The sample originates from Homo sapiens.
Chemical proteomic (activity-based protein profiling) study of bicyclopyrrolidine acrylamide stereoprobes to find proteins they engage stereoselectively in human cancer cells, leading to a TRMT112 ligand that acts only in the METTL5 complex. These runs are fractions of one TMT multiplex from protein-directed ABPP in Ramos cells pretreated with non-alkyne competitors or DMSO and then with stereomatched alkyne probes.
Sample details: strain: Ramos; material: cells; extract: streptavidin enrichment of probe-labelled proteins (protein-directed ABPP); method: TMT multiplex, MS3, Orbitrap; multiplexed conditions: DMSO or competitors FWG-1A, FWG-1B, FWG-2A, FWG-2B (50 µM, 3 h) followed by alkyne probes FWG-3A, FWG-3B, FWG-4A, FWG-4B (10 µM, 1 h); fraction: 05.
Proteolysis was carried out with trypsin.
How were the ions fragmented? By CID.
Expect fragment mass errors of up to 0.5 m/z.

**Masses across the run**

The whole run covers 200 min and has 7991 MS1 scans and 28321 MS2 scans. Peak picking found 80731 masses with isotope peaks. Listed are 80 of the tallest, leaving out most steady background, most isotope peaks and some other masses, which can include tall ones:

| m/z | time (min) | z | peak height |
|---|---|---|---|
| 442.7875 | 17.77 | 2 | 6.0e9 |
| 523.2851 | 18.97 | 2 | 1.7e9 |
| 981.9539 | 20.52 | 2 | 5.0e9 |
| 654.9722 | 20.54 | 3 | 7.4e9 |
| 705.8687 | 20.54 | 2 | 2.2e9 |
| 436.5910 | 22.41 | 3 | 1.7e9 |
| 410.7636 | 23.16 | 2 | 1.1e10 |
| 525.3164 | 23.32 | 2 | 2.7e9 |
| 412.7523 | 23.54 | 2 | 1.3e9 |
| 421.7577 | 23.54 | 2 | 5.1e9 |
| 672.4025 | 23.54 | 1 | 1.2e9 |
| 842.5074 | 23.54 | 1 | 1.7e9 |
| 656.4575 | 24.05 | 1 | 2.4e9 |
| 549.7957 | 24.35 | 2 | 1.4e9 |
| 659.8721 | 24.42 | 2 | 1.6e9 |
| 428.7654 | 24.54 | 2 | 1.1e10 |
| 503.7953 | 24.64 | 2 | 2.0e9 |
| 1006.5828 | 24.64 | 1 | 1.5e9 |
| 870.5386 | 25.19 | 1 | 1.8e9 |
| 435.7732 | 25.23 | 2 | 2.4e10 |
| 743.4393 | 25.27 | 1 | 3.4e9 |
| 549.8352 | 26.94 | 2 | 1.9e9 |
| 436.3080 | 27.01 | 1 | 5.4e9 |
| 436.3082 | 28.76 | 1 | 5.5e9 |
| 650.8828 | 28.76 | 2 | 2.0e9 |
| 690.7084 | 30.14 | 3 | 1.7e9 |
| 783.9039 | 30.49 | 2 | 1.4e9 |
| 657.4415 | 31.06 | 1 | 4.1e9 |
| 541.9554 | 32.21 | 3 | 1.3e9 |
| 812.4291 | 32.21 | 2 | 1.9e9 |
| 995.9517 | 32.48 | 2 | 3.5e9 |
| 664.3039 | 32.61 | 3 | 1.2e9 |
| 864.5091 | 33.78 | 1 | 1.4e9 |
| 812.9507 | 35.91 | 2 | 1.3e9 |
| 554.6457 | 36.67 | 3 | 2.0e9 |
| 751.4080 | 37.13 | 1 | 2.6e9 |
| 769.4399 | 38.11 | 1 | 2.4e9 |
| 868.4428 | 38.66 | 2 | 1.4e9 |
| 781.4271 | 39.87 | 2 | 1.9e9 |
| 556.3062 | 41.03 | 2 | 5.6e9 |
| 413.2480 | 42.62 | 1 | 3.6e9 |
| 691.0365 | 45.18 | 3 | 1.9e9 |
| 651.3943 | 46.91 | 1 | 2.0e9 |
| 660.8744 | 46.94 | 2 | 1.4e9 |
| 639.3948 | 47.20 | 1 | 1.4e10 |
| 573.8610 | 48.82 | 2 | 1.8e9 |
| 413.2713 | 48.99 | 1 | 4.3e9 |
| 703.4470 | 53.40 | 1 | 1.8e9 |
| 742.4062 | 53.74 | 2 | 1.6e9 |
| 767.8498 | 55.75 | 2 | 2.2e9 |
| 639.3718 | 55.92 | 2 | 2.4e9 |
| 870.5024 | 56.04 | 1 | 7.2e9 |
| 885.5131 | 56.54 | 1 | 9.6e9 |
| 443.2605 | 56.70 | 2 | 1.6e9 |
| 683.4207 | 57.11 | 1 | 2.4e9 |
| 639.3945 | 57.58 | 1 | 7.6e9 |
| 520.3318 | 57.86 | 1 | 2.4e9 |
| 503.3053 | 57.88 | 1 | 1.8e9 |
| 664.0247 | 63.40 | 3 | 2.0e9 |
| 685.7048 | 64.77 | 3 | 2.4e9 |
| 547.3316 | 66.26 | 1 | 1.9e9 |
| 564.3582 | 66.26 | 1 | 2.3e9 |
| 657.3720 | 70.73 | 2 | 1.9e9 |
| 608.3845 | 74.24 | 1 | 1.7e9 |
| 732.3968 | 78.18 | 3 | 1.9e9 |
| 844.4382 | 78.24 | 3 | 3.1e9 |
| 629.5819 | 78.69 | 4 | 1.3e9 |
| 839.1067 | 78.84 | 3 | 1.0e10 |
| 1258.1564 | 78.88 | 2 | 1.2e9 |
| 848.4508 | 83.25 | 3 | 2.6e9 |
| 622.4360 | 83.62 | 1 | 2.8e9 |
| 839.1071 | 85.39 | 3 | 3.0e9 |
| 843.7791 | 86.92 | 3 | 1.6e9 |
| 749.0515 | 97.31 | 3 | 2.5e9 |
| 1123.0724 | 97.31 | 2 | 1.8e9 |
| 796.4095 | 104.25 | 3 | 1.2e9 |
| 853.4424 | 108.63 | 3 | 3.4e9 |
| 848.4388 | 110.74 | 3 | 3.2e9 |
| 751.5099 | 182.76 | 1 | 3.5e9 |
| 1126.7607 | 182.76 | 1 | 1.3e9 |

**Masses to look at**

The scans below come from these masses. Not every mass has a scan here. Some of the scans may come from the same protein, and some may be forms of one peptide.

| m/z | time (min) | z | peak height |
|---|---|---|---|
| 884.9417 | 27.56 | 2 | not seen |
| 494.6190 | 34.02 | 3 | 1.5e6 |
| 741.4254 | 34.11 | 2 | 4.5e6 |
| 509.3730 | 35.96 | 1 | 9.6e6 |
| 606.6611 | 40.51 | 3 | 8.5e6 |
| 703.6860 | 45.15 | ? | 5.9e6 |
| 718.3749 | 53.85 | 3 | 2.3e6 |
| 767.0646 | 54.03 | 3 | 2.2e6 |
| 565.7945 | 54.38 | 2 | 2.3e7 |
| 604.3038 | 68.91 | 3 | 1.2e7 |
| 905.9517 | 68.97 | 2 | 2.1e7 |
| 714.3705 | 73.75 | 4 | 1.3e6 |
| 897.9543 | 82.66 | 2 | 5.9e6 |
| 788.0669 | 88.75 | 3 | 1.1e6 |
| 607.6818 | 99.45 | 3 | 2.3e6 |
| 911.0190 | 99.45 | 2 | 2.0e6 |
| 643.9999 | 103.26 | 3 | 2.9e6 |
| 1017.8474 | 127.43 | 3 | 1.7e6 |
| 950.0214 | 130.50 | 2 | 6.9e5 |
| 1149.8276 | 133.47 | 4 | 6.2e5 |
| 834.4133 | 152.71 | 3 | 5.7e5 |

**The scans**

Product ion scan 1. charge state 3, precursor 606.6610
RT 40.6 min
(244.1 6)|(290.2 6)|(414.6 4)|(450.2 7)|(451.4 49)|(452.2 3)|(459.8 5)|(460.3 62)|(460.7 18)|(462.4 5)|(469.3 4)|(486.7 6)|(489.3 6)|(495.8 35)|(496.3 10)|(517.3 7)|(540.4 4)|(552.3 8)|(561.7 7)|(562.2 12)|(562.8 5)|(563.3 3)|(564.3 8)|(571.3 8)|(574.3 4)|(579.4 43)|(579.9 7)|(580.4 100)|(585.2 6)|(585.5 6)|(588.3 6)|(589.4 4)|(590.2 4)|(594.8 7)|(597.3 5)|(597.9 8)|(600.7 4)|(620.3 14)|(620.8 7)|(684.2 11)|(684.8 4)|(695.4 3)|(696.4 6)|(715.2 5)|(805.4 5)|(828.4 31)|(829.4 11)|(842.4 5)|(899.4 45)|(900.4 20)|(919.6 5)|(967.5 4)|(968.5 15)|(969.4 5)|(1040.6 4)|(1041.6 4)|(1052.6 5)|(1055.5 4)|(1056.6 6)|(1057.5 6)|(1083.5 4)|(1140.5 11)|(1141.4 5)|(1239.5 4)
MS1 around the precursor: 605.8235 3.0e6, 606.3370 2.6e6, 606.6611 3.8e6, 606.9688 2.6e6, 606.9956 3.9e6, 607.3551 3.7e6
Sequence: HGDEIYIAPSGVQK[+304.2071], 99%
Ions assigned: 290.2 y2^2; 414.6 b7^2; 450.2 b8^2; 451.4 y1; 452.2 y1 13C; 460.3 y6^2; 495.8 y7^2; 552.3 b5; 579.4 y2; 620.3 b12^2; 684.2 b13^2; 715.2 b6; 828.4 b7; 829.4 b7 13C; 899.4 b8; 900.4 b8 13C; 919.6 y6; 968.5 a9; 1083.5 b10; 1140.5 b11; 1141.4 b11 13C; 1239.5 b12

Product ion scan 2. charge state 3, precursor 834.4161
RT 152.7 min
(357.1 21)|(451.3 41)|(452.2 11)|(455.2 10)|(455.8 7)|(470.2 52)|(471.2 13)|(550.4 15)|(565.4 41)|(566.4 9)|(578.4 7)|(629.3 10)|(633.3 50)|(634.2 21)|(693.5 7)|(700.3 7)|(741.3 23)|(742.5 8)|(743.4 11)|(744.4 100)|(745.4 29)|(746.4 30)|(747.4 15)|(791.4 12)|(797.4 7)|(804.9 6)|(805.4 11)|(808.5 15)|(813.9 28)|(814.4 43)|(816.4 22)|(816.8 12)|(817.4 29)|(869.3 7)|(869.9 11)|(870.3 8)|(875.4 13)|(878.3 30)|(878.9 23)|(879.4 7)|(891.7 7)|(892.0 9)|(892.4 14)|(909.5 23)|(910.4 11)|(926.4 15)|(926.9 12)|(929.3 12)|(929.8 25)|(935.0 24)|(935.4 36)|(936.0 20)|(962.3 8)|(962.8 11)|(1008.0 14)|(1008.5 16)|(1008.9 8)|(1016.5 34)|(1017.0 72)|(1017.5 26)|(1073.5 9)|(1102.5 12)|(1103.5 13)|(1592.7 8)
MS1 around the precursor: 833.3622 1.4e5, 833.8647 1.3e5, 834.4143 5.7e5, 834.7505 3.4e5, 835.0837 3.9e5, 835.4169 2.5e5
Sequence: [+42.0106]-ADQLYLENIDEFVTDQNK[+304.2071], 99%
Ions assigned: 357.1 b3; 451.3 y1; 455.2 y5^2; 470.2 b4; 471.2 b4 13C; 565.4 y2; 566.4 y2 13C; 578.4 y7^2; 633.3 b5; 634.2 b5 13C; 693.5 y3; 700.3 y9^2; 746.4 b6; 791.4 y4-NH3; 797.4 b13^2; 804.9 y11-H2O^2; 808.5 y4; 814.4 y11^2; 869.3 y12-H2O^2; 875.4 b7; 878.3 y12^2; 892.4 y5-NH3; 909.5 y5; 910.4 y5 13C; 935.4 y13^2; 1008.5 y6; 1016.5 y14^2; 1073.5 y15^2; 1102.5 b9; 1592.7 b13

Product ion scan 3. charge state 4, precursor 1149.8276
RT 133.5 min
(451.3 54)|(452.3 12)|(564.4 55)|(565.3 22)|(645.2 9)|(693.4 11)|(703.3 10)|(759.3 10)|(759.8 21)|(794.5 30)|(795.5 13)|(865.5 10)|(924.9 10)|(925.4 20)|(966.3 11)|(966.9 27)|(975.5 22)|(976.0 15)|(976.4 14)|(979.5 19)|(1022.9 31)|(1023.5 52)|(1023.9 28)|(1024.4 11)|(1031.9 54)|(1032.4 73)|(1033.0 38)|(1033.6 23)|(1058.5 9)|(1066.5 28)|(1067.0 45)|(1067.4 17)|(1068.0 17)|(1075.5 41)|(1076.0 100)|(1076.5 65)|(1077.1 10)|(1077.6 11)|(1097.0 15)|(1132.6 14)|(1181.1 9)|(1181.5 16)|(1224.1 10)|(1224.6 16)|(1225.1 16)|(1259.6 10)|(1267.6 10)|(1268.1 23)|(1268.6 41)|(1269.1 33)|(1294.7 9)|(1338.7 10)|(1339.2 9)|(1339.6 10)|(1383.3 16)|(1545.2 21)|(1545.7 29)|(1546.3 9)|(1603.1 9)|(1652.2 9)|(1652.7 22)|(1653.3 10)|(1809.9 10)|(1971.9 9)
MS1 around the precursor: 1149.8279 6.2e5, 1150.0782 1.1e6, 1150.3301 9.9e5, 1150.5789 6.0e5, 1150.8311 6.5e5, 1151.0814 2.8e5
Sequence: [+304.2071]-HLYNEDNVDISEDTLSPITDVNEAVDVSDLNATEIK[+304.2071], 90%
Ions assigned: 451.3 y1; 452.3 y1 13C; 564.4 y2; 565.3 y2 13C; 645.2 b8^2; 693.4 y3; 703.3 b9^2; 759.3 b10^2; 794.5 y4; 795.5 y4 13C; 865.5 y5; 924.9 b13^2; 975.5 b14^2; 979.5 y6; 1032.4 b15^2; 1058.5 b6-H2O; 1076.0 b16^2; 1076.5 b6; 1181.1 b18^2; 1224.6 y20^2; 1268.1 y21^2; 1294.7 y9; 1545.2 b25^2; 1652.2 b27^2

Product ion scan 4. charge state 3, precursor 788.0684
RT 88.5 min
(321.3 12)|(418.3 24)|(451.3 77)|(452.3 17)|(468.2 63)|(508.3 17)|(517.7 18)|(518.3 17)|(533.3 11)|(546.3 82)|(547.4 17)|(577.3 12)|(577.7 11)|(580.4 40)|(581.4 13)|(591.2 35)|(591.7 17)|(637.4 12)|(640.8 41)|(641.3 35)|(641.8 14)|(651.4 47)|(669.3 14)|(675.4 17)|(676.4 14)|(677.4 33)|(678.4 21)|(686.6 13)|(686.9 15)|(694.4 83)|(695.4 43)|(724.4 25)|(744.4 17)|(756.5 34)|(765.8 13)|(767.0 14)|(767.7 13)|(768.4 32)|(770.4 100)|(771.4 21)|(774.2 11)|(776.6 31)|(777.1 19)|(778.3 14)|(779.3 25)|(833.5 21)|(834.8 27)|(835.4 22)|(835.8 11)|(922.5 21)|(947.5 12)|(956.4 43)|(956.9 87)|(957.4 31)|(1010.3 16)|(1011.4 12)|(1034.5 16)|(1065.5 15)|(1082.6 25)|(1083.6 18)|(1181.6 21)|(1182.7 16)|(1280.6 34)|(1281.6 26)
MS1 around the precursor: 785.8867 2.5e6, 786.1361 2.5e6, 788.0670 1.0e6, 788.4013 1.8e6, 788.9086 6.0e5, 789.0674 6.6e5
Sequence: [+304.2071]-IQPEDM[+15.9949]FVC[+57.0215]DINEK[+304.2071], 99%
Ions assigned: 418.3 b1; 451.3 y1; 452.3 y1 13C; 546.3 b2; 547.4 b2 13C; 580.4 y2; 581.4 y2 13C; 591.2 y7^2 or b7^2; 640.8 b8^2; 677.4 y3-NH3; 694.4 y3; 695.4 y3 13C; 778.3 b10^2; 834.8 b11^2; 922.5 y5; 947.5 b13-H2O^2; 956.9 b13^2; 1034.5 b6; 1082.6 y6; 1083.6 y6 13C; 1181.6 b7 or y7; 1280.6 b8; 1281.6 b8 13C

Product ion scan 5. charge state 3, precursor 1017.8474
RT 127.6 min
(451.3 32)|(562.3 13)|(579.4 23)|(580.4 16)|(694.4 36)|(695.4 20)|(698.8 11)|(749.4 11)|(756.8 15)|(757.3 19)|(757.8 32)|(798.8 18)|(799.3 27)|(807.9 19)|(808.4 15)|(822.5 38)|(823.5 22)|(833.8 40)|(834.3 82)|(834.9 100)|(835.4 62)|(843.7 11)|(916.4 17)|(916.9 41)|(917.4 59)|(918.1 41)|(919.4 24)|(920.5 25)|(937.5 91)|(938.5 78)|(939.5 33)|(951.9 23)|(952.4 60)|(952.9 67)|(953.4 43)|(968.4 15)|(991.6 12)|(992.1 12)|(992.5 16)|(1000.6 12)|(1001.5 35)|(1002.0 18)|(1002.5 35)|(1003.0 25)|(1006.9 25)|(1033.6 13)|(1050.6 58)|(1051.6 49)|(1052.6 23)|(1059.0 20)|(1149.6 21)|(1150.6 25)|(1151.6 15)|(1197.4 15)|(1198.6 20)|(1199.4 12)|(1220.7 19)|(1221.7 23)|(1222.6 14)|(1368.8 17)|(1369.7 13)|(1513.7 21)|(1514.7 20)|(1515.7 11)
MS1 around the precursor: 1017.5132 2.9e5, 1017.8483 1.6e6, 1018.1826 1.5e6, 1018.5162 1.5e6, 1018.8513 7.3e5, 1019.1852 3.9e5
Sequence: [+304.2071]-DDTIM[+15.9949]ATESEVTAFAVLDQDQK[+304.2071], 99%
Ions assigned: 451.3 y1; 579.4 y2; 694.4 y3; 695.4 y3 13C; 749.4 b4; 756.8 b11^2; 807.9 b12^2; 822.5 y4; 823.5 y4 13C; 833.8 b13-H2O^2; 916.9 b14^2; 920.5 y5-NH3; 937.5 y5; 952.4 b15^2; 992.5 y15^2 or b16-H2O^2; 1001.5 b16^2; 1033.6 y6-NH3; 1050.6 y6; 1051.6 y6 13C; 1149.6 y7; 1220.7 y8

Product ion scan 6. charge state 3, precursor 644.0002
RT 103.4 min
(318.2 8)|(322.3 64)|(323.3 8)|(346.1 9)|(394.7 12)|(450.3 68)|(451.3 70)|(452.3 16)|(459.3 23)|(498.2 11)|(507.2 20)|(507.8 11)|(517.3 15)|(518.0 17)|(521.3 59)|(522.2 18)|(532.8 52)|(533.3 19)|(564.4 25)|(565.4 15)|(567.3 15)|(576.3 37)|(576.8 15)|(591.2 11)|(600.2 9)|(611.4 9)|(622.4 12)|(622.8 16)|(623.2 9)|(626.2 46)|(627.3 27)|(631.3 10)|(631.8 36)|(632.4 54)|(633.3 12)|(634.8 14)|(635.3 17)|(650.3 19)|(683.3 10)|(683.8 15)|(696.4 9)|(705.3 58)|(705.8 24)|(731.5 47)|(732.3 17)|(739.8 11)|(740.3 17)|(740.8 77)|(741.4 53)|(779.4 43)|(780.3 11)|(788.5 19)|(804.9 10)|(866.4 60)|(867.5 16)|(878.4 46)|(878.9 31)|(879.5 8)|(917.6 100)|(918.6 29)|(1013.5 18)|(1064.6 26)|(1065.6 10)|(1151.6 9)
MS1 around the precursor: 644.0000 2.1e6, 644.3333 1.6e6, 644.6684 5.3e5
Sequence: [+304.2071]-LVDVGEFSEEAQFR, 99%
Ions assigned: 322.3 y2; 450.3 y3; 507.2 y8^2; 517.3 b2; 521.3 y4; 522.2 y4 13C; 532.8 b7^2; 576.3 b8^2; 600.2 y10^2; 650.3 y5; 696.4 b10-H2O^2; 705.3 b10^2; 731.5 b4; 732.3 b4 13C; 740.8 b11^2; 779.4 y6; 780.3 y6 13C; 788.5 b5; 804.9 b12^2; 866.4 y7; 867.5 y7 13C; 878.4 b13^2; 917.6 b6; 918.6 b6 13C; 1013.5 y8; 1064.6 b7; 1065.6 b7 13C; 1151.6 b8

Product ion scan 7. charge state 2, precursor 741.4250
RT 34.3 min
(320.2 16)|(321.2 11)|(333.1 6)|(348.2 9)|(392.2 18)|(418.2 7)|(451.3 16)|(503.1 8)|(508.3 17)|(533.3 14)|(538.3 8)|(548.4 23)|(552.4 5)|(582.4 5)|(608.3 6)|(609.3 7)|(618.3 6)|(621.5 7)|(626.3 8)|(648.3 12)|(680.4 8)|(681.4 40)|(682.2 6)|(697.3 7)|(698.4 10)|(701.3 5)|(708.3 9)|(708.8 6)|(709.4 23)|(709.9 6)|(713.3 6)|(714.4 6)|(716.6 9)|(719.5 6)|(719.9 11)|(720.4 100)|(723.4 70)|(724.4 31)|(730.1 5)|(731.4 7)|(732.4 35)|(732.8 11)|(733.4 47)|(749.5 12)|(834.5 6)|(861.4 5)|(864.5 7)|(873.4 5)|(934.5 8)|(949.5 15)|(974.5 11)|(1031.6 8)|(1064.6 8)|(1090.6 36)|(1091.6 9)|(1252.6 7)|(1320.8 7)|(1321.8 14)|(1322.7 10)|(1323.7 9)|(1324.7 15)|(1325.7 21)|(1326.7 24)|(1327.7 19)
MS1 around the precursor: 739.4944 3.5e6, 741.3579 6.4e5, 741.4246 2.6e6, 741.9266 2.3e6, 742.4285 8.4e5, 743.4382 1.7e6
Sequence: [+304.2071]-SPEDQLGK[+304.2071], 99%
Ions assigned: 392.2 b1; 451.3 y1; 508.3 y2; 618.3 b3; 621.5 y3; 731.4 y4-H2O; 732.4 p-H2O^2; 733.4 b4; 749.5 y4; 861.4 b5; 864.5 y5; 974.5 b6; 1031.6 b7; 1090.6 y7; 1091.6 y7 13C

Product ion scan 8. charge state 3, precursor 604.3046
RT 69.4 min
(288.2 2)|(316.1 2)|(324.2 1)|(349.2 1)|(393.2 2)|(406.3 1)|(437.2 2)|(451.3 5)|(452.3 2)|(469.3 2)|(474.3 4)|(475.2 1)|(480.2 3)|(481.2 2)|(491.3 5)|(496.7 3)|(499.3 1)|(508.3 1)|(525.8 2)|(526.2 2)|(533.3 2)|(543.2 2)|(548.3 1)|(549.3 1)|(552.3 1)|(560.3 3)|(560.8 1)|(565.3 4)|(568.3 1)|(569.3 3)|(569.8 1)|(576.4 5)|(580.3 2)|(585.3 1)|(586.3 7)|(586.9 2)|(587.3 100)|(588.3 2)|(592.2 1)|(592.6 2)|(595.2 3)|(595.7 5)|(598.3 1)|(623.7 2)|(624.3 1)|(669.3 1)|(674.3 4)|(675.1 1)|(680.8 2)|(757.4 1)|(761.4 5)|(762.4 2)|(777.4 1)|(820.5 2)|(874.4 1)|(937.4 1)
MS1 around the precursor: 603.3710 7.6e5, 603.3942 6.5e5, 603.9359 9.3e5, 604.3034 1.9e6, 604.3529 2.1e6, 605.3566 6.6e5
Sequence: [+304.2071]-M[+15.9949]LPDC[+57.0215]LSAEGELR, 90%
Ions assigned: 474.3 y4; 475.2 y4 13C; 525.8 b6^2; 560.3 b7-H2O^2; 565.3 b2; 569.3 b7^2; 586.3 y5-NH3; 674.3 y6; 761.4 y7

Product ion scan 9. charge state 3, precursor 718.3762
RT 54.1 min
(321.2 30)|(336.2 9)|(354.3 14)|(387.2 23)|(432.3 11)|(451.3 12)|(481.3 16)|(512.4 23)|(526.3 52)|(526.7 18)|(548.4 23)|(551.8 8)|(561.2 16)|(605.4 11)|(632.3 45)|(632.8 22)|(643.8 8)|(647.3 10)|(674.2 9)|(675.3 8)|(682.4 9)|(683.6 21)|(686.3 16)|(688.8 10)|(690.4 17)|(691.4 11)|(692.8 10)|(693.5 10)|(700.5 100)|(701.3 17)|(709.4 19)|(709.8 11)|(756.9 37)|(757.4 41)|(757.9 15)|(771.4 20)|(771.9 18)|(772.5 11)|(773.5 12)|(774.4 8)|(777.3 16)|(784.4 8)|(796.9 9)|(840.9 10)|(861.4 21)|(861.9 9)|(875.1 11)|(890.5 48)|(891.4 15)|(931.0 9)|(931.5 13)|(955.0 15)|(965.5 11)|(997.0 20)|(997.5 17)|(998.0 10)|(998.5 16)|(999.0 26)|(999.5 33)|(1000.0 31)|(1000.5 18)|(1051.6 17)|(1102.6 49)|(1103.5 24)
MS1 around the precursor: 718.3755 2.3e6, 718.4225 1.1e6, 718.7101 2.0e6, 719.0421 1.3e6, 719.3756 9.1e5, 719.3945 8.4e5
Sequence: [+304.2071]-RGYQLEPDLSEEVSAR, 90%
Ions assigned: 432.3 y4; 526.3 b6^2; 551.8 y10^2; 561.2 y5; 632.3 b8^2; 688.8 b9^2; 690.4 y6; 777.3 y7; 796.9 b11^2; 861.4 b12^2; 890.5 y8; 891.4 y8 13C; 1051.6 b6; 1102.6 y10; 1103.5 y10 13C

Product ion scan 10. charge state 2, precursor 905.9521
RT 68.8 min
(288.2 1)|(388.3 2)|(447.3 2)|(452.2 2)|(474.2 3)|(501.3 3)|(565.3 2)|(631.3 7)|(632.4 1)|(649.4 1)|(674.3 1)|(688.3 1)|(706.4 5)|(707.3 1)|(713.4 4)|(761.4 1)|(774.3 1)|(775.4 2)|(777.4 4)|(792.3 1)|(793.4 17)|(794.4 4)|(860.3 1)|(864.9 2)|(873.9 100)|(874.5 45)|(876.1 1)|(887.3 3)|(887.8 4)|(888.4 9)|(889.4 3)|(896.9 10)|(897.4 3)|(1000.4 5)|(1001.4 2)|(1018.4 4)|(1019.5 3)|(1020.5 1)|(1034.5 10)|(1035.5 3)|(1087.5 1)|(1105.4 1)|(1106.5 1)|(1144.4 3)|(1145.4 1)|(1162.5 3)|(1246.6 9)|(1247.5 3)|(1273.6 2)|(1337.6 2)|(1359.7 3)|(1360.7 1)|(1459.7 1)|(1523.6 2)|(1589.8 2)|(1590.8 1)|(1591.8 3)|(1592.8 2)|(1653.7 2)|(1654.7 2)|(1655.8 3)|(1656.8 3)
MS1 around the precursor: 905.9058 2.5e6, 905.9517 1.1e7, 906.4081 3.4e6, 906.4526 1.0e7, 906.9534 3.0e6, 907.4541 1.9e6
Sequence: [+304.2071]-M[+15.9949]LPDC[+57.0215]LSAEGELR, 99%
Ions assigned: 288.2 y2; 452.2 b1; 474.2 y4; 565.3 b2; 777.4 b4; 874.5 y8; 896.9 p-H2O^2; 1034.5 y9; 1035.5 y9 13C; 1246.6 y11; 1247.5 y11 13C; 1337.6 b9; 1359.7 y12; 1360.7 y12 13C; 1523.6 b11

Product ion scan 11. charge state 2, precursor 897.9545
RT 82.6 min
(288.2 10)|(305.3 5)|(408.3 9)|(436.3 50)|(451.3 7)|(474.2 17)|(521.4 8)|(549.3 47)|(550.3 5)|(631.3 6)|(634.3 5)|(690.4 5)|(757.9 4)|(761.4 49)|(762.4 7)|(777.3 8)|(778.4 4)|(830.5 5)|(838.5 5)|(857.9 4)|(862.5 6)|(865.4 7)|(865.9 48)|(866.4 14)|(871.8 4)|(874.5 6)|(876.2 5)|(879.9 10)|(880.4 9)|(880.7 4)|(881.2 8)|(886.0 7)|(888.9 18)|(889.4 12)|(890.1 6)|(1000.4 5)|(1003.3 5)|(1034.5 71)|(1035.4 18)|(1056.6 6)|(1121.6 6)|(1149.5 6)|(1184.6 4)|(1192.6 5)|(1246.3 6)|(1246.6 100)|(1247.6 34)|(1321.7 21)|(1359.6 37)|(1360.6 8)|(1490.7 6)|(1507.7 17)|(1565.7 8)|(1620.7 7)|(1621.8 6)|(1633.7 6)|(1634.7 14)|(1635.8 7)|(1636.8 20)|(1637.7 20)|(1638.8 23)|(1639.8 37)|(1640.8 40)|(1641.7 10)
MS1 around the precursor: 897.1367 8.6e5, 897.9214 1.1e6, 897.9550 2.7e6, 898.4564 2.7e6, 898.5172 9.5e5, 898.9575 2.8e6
Relative to scan 10, the neutral mass is about 16.00 Da lighter. The peaks in common include scan 10's y2, y4, y8, y9, y11 and y12. Moved by the same mass: that scan's b1 to 436.3, b2 to 549.3, b9 to 1321.7, b11 to 1507.7.
Sequence: [+304.2071]-MLPDC[+57.0215]LSAEGELR, 99%
Ions assigned: 288.2 y2; 408.3 a1; 436.3 b1; 474.2 y4; 521.4 a2; 549.3 b2; 550.3 b2 13C; 761.4 b4 or y7; 874.5 y8; 888.9 p-H2O^2; 1034.5 y9; 1035.4 y9 13C; 1121.6 b7; 1149.5 y10; 1192.6 b8; 1246.6 y11; 1247.6 y11 13C; 1321.7 b9; 1359.6 y12; 1507.7 b11; 1620.7 b12; 1621.8 b12 13C

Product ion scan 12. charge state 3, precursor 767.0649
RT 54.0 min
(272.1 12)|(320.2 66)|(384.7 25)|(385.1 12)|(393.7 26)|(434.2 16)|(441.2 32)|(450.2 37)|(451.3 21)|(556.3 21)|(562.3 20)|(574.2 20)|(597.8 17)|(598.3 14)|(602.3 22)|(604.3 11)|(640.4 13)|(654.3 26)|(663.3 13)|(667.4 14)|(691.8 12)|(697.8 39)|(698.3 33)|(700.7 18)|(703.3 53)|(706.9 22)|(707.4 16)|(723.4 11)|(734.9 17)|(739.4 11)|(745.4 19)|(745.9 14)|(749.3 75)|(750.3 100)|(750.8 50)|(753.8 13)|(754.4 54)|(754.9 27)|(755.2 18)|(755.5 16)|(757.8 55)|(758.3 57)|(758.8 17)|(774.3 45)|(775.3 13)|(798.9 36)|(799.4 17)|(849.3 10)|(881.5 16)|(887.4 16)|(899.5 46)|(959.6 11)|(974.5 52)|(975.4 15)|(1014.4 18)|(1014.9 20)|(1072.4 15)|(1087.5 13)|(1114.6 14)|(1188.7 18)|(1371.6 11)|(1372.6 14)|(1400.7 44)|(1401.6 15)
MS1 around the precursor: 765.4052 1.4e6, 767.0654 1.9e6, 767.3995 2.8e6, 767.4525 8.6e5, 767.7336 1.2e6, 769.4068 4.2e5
Sequence: [+304.2071]-EQHSLPDTLSIATSNEPR, 99%
Ions assigned: 272.1 y2; 393.7 b4^2; 434.2 b1; 450.2 b5^2; 556.3 b7^2; 562.3 b2; 602.3 y5; 663.3 b9^2; 691.8 y13-H2O^2; 697.8 b10-H2O^2; 703.3 y6; 706.9 b10^2; 754.4 b11-H2O^2; 757.8 y14^2; 774.3 y7; 775.3 y7 13C; 798.9 b12^2; 849.3 b13^2; 881.5 b5-H2O; 887.4 y8; 899.5 b5; 974.5 y9; 975.4 y9 13C; 1014.9 b16^2; 1087.5 y10; 1188.7 y11; 1400.7 y13; 1401.6 y13 13C

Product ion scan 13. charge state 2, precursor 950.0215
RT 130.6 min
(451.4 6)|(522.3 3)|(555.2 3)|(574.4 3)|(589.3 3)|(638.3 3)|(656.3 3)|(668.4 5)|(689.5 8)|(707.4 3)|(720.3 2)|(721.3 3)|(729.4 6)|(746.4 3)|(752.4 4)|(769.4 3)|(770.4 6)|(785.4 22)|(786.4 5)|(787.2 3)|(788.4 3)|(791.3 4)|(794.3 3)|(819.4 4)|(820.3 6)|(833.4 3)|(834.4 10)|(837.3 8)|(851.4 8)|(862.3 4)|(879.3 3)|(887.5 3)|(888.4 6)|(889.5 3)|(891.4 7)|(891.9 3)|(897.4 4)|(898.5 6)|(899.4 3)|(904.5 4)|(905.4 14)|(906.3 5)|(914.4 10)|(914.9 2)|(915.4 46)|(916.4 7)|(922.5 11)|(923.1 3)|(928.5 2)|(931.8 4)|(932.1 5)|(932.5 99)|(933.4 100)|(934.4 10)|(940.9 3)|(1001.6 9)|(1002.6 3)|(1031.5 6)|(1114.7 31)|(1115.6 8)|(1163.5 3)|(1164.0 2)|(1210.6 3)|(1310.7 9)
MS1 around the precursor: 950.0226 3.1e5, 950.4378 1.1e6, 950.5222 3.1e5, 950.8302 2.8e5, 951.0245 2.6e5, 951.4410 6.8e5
Sequence: [+304.2071]-VGLDPSQLPVGEN[+0.9840]GIV, 70%
Ions assigned: 574.4 b3; 589.3 y6; 689.5 b4; 785.4 y8; 898.5 y9; 899.4 y9 13C; 1001.6 b7; 1002.6 b7 13C; 1114.7 b8; 1115.6 b8 13C; 1210.6 y12; 1310.7 b10

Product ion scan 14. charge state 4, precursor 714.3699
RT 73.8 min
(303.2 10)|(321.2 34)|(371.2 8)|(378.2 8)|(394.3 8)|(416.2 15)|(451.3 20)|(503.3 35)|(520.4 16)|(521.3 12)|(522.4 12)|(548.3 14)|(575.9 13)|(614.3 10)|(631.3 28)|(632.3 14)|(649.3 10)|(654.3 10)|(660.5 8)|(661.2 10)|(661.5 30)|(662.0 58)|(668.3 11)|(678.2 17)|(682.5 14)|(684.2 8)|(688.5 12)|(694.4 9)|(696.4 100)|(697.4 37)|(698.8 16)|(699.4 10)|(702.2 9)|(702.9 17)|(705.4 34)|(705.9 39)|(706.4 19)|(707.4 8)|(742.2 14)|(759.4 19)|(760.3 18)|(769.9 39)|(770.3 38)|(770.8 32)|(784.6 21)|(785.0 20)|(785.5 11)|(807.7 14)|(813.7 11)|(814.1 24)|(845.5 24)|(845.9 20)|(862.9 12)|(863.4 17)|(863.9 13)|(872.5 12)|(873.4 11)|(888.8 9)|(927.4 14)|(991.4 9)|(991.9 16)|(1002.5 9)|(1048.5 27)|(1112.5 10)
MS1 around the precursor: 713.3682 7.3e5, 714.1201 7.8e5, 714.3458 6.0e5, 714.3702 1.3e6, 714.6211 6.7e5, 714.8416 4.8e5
Sequence: [+304.2071]-QNK[+304.2071]DDEAEWQELQQSIQR via the M+1 peak, 65%; [+304.2071]-QN[+0.9840]K[+304.2071]DDEAEWQELQQSIQR, 25%
Ions assigned for the leading candidate: 303.2 y2; 416.2 y3; 503.3 y4; 631.3 y5; 632.3 y5 13C; 705.9 b7^2; 759.4 y6; 769.9 y16^3 or b8^2; 862.9 b9^2; 872.5 y7; 1112.5 b13^2 or y9-NH3

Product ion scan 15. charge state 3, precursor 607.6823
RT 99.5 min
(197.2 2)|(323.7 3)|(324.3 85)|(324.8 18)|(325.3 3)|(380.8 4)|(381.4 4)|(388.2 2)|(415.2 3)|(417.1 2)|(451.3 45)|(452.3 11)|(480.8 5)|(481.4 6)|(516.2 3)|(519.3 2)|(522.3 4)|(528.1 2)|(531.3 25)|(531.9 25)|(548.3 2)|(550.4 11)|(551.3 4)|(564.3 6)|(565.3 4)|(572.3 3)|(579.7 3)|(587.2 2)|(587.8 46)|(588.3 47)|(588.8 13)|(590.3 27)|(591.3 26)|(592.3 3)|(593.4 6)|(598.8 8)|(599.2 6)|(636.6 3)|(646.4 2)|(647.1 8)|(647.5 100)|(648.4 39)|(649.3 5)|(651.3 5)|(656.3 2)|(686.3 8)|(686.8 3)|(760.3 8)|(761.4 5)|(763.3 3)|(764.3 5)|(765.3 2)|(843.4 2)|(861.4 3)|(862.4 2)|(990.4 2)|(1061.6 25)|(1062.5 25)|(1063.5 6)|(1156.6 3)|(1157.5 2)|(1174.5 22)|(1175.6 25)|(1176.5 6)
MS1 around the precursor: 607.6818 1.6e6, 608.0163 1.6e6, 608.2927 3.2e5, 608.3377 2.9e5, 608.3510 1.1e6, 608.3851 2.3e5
Sequence: IEQEFLTEALPVK[+304.2071], 99%
Ions assigned: 324.3 y3^2 or b5^2; 451.3 y1; 452.3 y1 13C; 480.8 y6^2; 531.3 y7^2 or b9^2; 550.4 y2; 551.3 y2 13C; 587.8 y8^2 or b10^2; 647.5 y3; 648.4 y3 13C; 760.3 b6 or y4; 843.4 b7-H2O; 861.4 b7; 990.4 b8; 1061.6 y7 or b9; 1174.5 b10 or y8

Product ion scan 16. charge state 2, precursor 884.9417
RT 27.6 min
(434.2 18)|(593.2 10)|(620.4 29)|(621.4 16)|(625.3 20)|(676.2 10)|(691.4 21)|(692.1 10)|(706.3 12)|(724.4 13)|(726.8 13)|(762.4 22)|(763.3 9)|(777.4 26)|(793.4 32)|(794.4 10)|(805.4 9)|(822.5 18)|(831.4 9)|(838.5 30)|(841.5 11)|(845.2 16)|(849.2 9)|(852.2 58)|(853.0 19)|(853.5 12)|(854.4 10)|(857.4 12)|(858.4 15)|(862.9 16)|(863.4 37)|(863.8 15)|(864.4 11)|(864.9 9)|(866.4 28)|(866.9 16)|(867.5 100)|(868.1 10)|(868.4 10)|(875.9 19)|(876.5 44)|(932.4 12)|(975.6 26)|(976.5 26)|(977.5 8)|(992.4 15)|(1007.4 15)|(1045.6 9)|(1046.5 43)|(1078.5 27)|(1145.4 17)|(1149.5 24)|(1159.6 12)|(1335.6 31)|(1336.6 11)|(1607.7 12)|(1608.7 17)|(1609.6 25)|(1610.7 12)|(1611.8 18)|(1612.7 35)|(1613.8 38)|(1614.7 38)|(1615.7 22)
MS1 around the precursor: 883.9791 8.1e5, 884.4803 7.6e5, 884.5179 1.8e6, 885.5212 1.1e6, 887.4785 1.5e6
Sequence: [+304.2071]-EWAATETSSQQAR, 99%
Ions assigned: 434.2 b1; 620.4 b2; 676.2 y6; 691.4 b3; 762.4 b4; 763.3 b4 13C; 777.4 y7; 863.4 b5; 875.9 p-H2O^2; 992.4 b6; 1007.4 y9; 1078.5 y10; 1149.5 y11; 1335.6 y12; 1336.6 y12 13C

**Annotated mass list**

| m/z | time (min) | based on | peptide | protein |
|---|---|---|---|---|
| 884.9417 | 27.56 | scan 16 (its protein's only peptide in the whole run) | [+304.2071]-EWAATETSSQQAR | SH2D3C (rests on one peptide) |
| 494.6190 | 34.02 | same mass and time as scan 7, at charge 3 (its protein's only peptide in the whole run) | [+304.2071]-SPEDQLGK[+304.2071] | TASOR (rests on one peptide) |
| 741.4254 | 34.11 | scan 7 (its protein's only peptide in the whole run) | [+304.2071]-SPEDQLGK[+304.2071] | TASOR (rests on one peptide) |
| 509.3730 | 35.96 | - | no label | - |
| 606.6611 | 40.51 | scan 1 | HGDEIYIAPSGVQK[+304.2071] | APIP |
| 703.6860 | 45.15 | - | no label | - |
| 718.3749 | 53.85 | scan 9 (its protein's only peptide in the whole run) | [+304.2071]-RGYQLEPDLSEEVSAR | SENP2 (rests on one peptide) |
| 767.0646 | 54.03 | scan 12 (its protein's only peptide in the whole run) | [+304.2071]-EQHSLPDTLSIATSNEPR | ZNF507 (rests on one peptide) |
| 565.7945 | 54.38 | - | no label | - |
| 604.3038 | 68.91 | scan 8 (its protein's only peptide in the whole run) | [+304.2071]-M[+15.9949]LPDC[+57.0215]LSAEGELR | NUDT8 (rests on one peptide) |
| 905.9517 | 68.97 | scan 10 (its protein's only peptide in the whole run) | [+304.2071]-M[+15.9949]LPDC[+57.0215]LSAEGELR | NUDT8 (rests on one peptide) |
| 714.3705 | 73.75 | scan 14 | [+304.2071]-QNK[+304.2071]DDEAEWQELQQSIQR via the M+1 peak (uncertain) | SEC63 |
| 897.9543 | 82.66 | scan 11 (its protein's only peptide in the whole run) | [+304.2071]-MLPDC[+57.0215]LSAEGELR | NUDT8 (rests on one peptide) |
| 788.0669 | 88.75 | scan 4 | [+304.2071]-IQPEDM[+15.9949]FVC[+57.0215]DINEK[+304.2071] | APIP |
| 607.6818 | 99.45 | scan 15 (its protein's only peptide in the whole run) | IEQEFLTEALPVK[+304.2071] | RRM2 (rests on one peptide) |
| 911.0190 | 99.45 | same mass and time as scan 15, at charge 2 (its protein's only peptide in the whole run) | IEQEFLTEALPVK[+304.2071] | RRM2 (rests on one peptide) |
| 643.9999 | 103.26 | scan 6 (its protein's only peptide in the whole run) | [+304.2071]-LVDVGEFSEEAQFR | POLE (rests on one peptide) |
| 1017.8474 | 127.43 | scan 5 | [+304.2071]-DDTIM[+15.9949]ATESEVTAFAVLDQDQK[+304.2071] | ADK |
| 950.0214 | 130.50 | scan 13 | [+304.2071]-VGLDPSQLPVGEN[+0.9840]GIV (uncertain) | APIP, if the peptide is right |
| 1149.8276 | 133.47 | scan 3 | [+304.2071]-HLYNEDNVDISEDTLSPITDVNEAVDVSDLNATEIK[+304.2071] | CEP44 |
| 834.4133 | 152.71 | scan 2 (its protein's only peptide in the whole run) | [+42.0106]-ADQLYLENIDEFVTDQNK[+304.2071] | POLD3 (rests on one peptide) |

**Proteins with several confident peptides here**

- Scans 1 and 4: 2 peptides of Methylthioribulose-1-phosphate dehydratase (APIP, Q96GX9). These scans cover residues 52-65 and 68-81 of its 242 residues. Scan 13 may belong here too.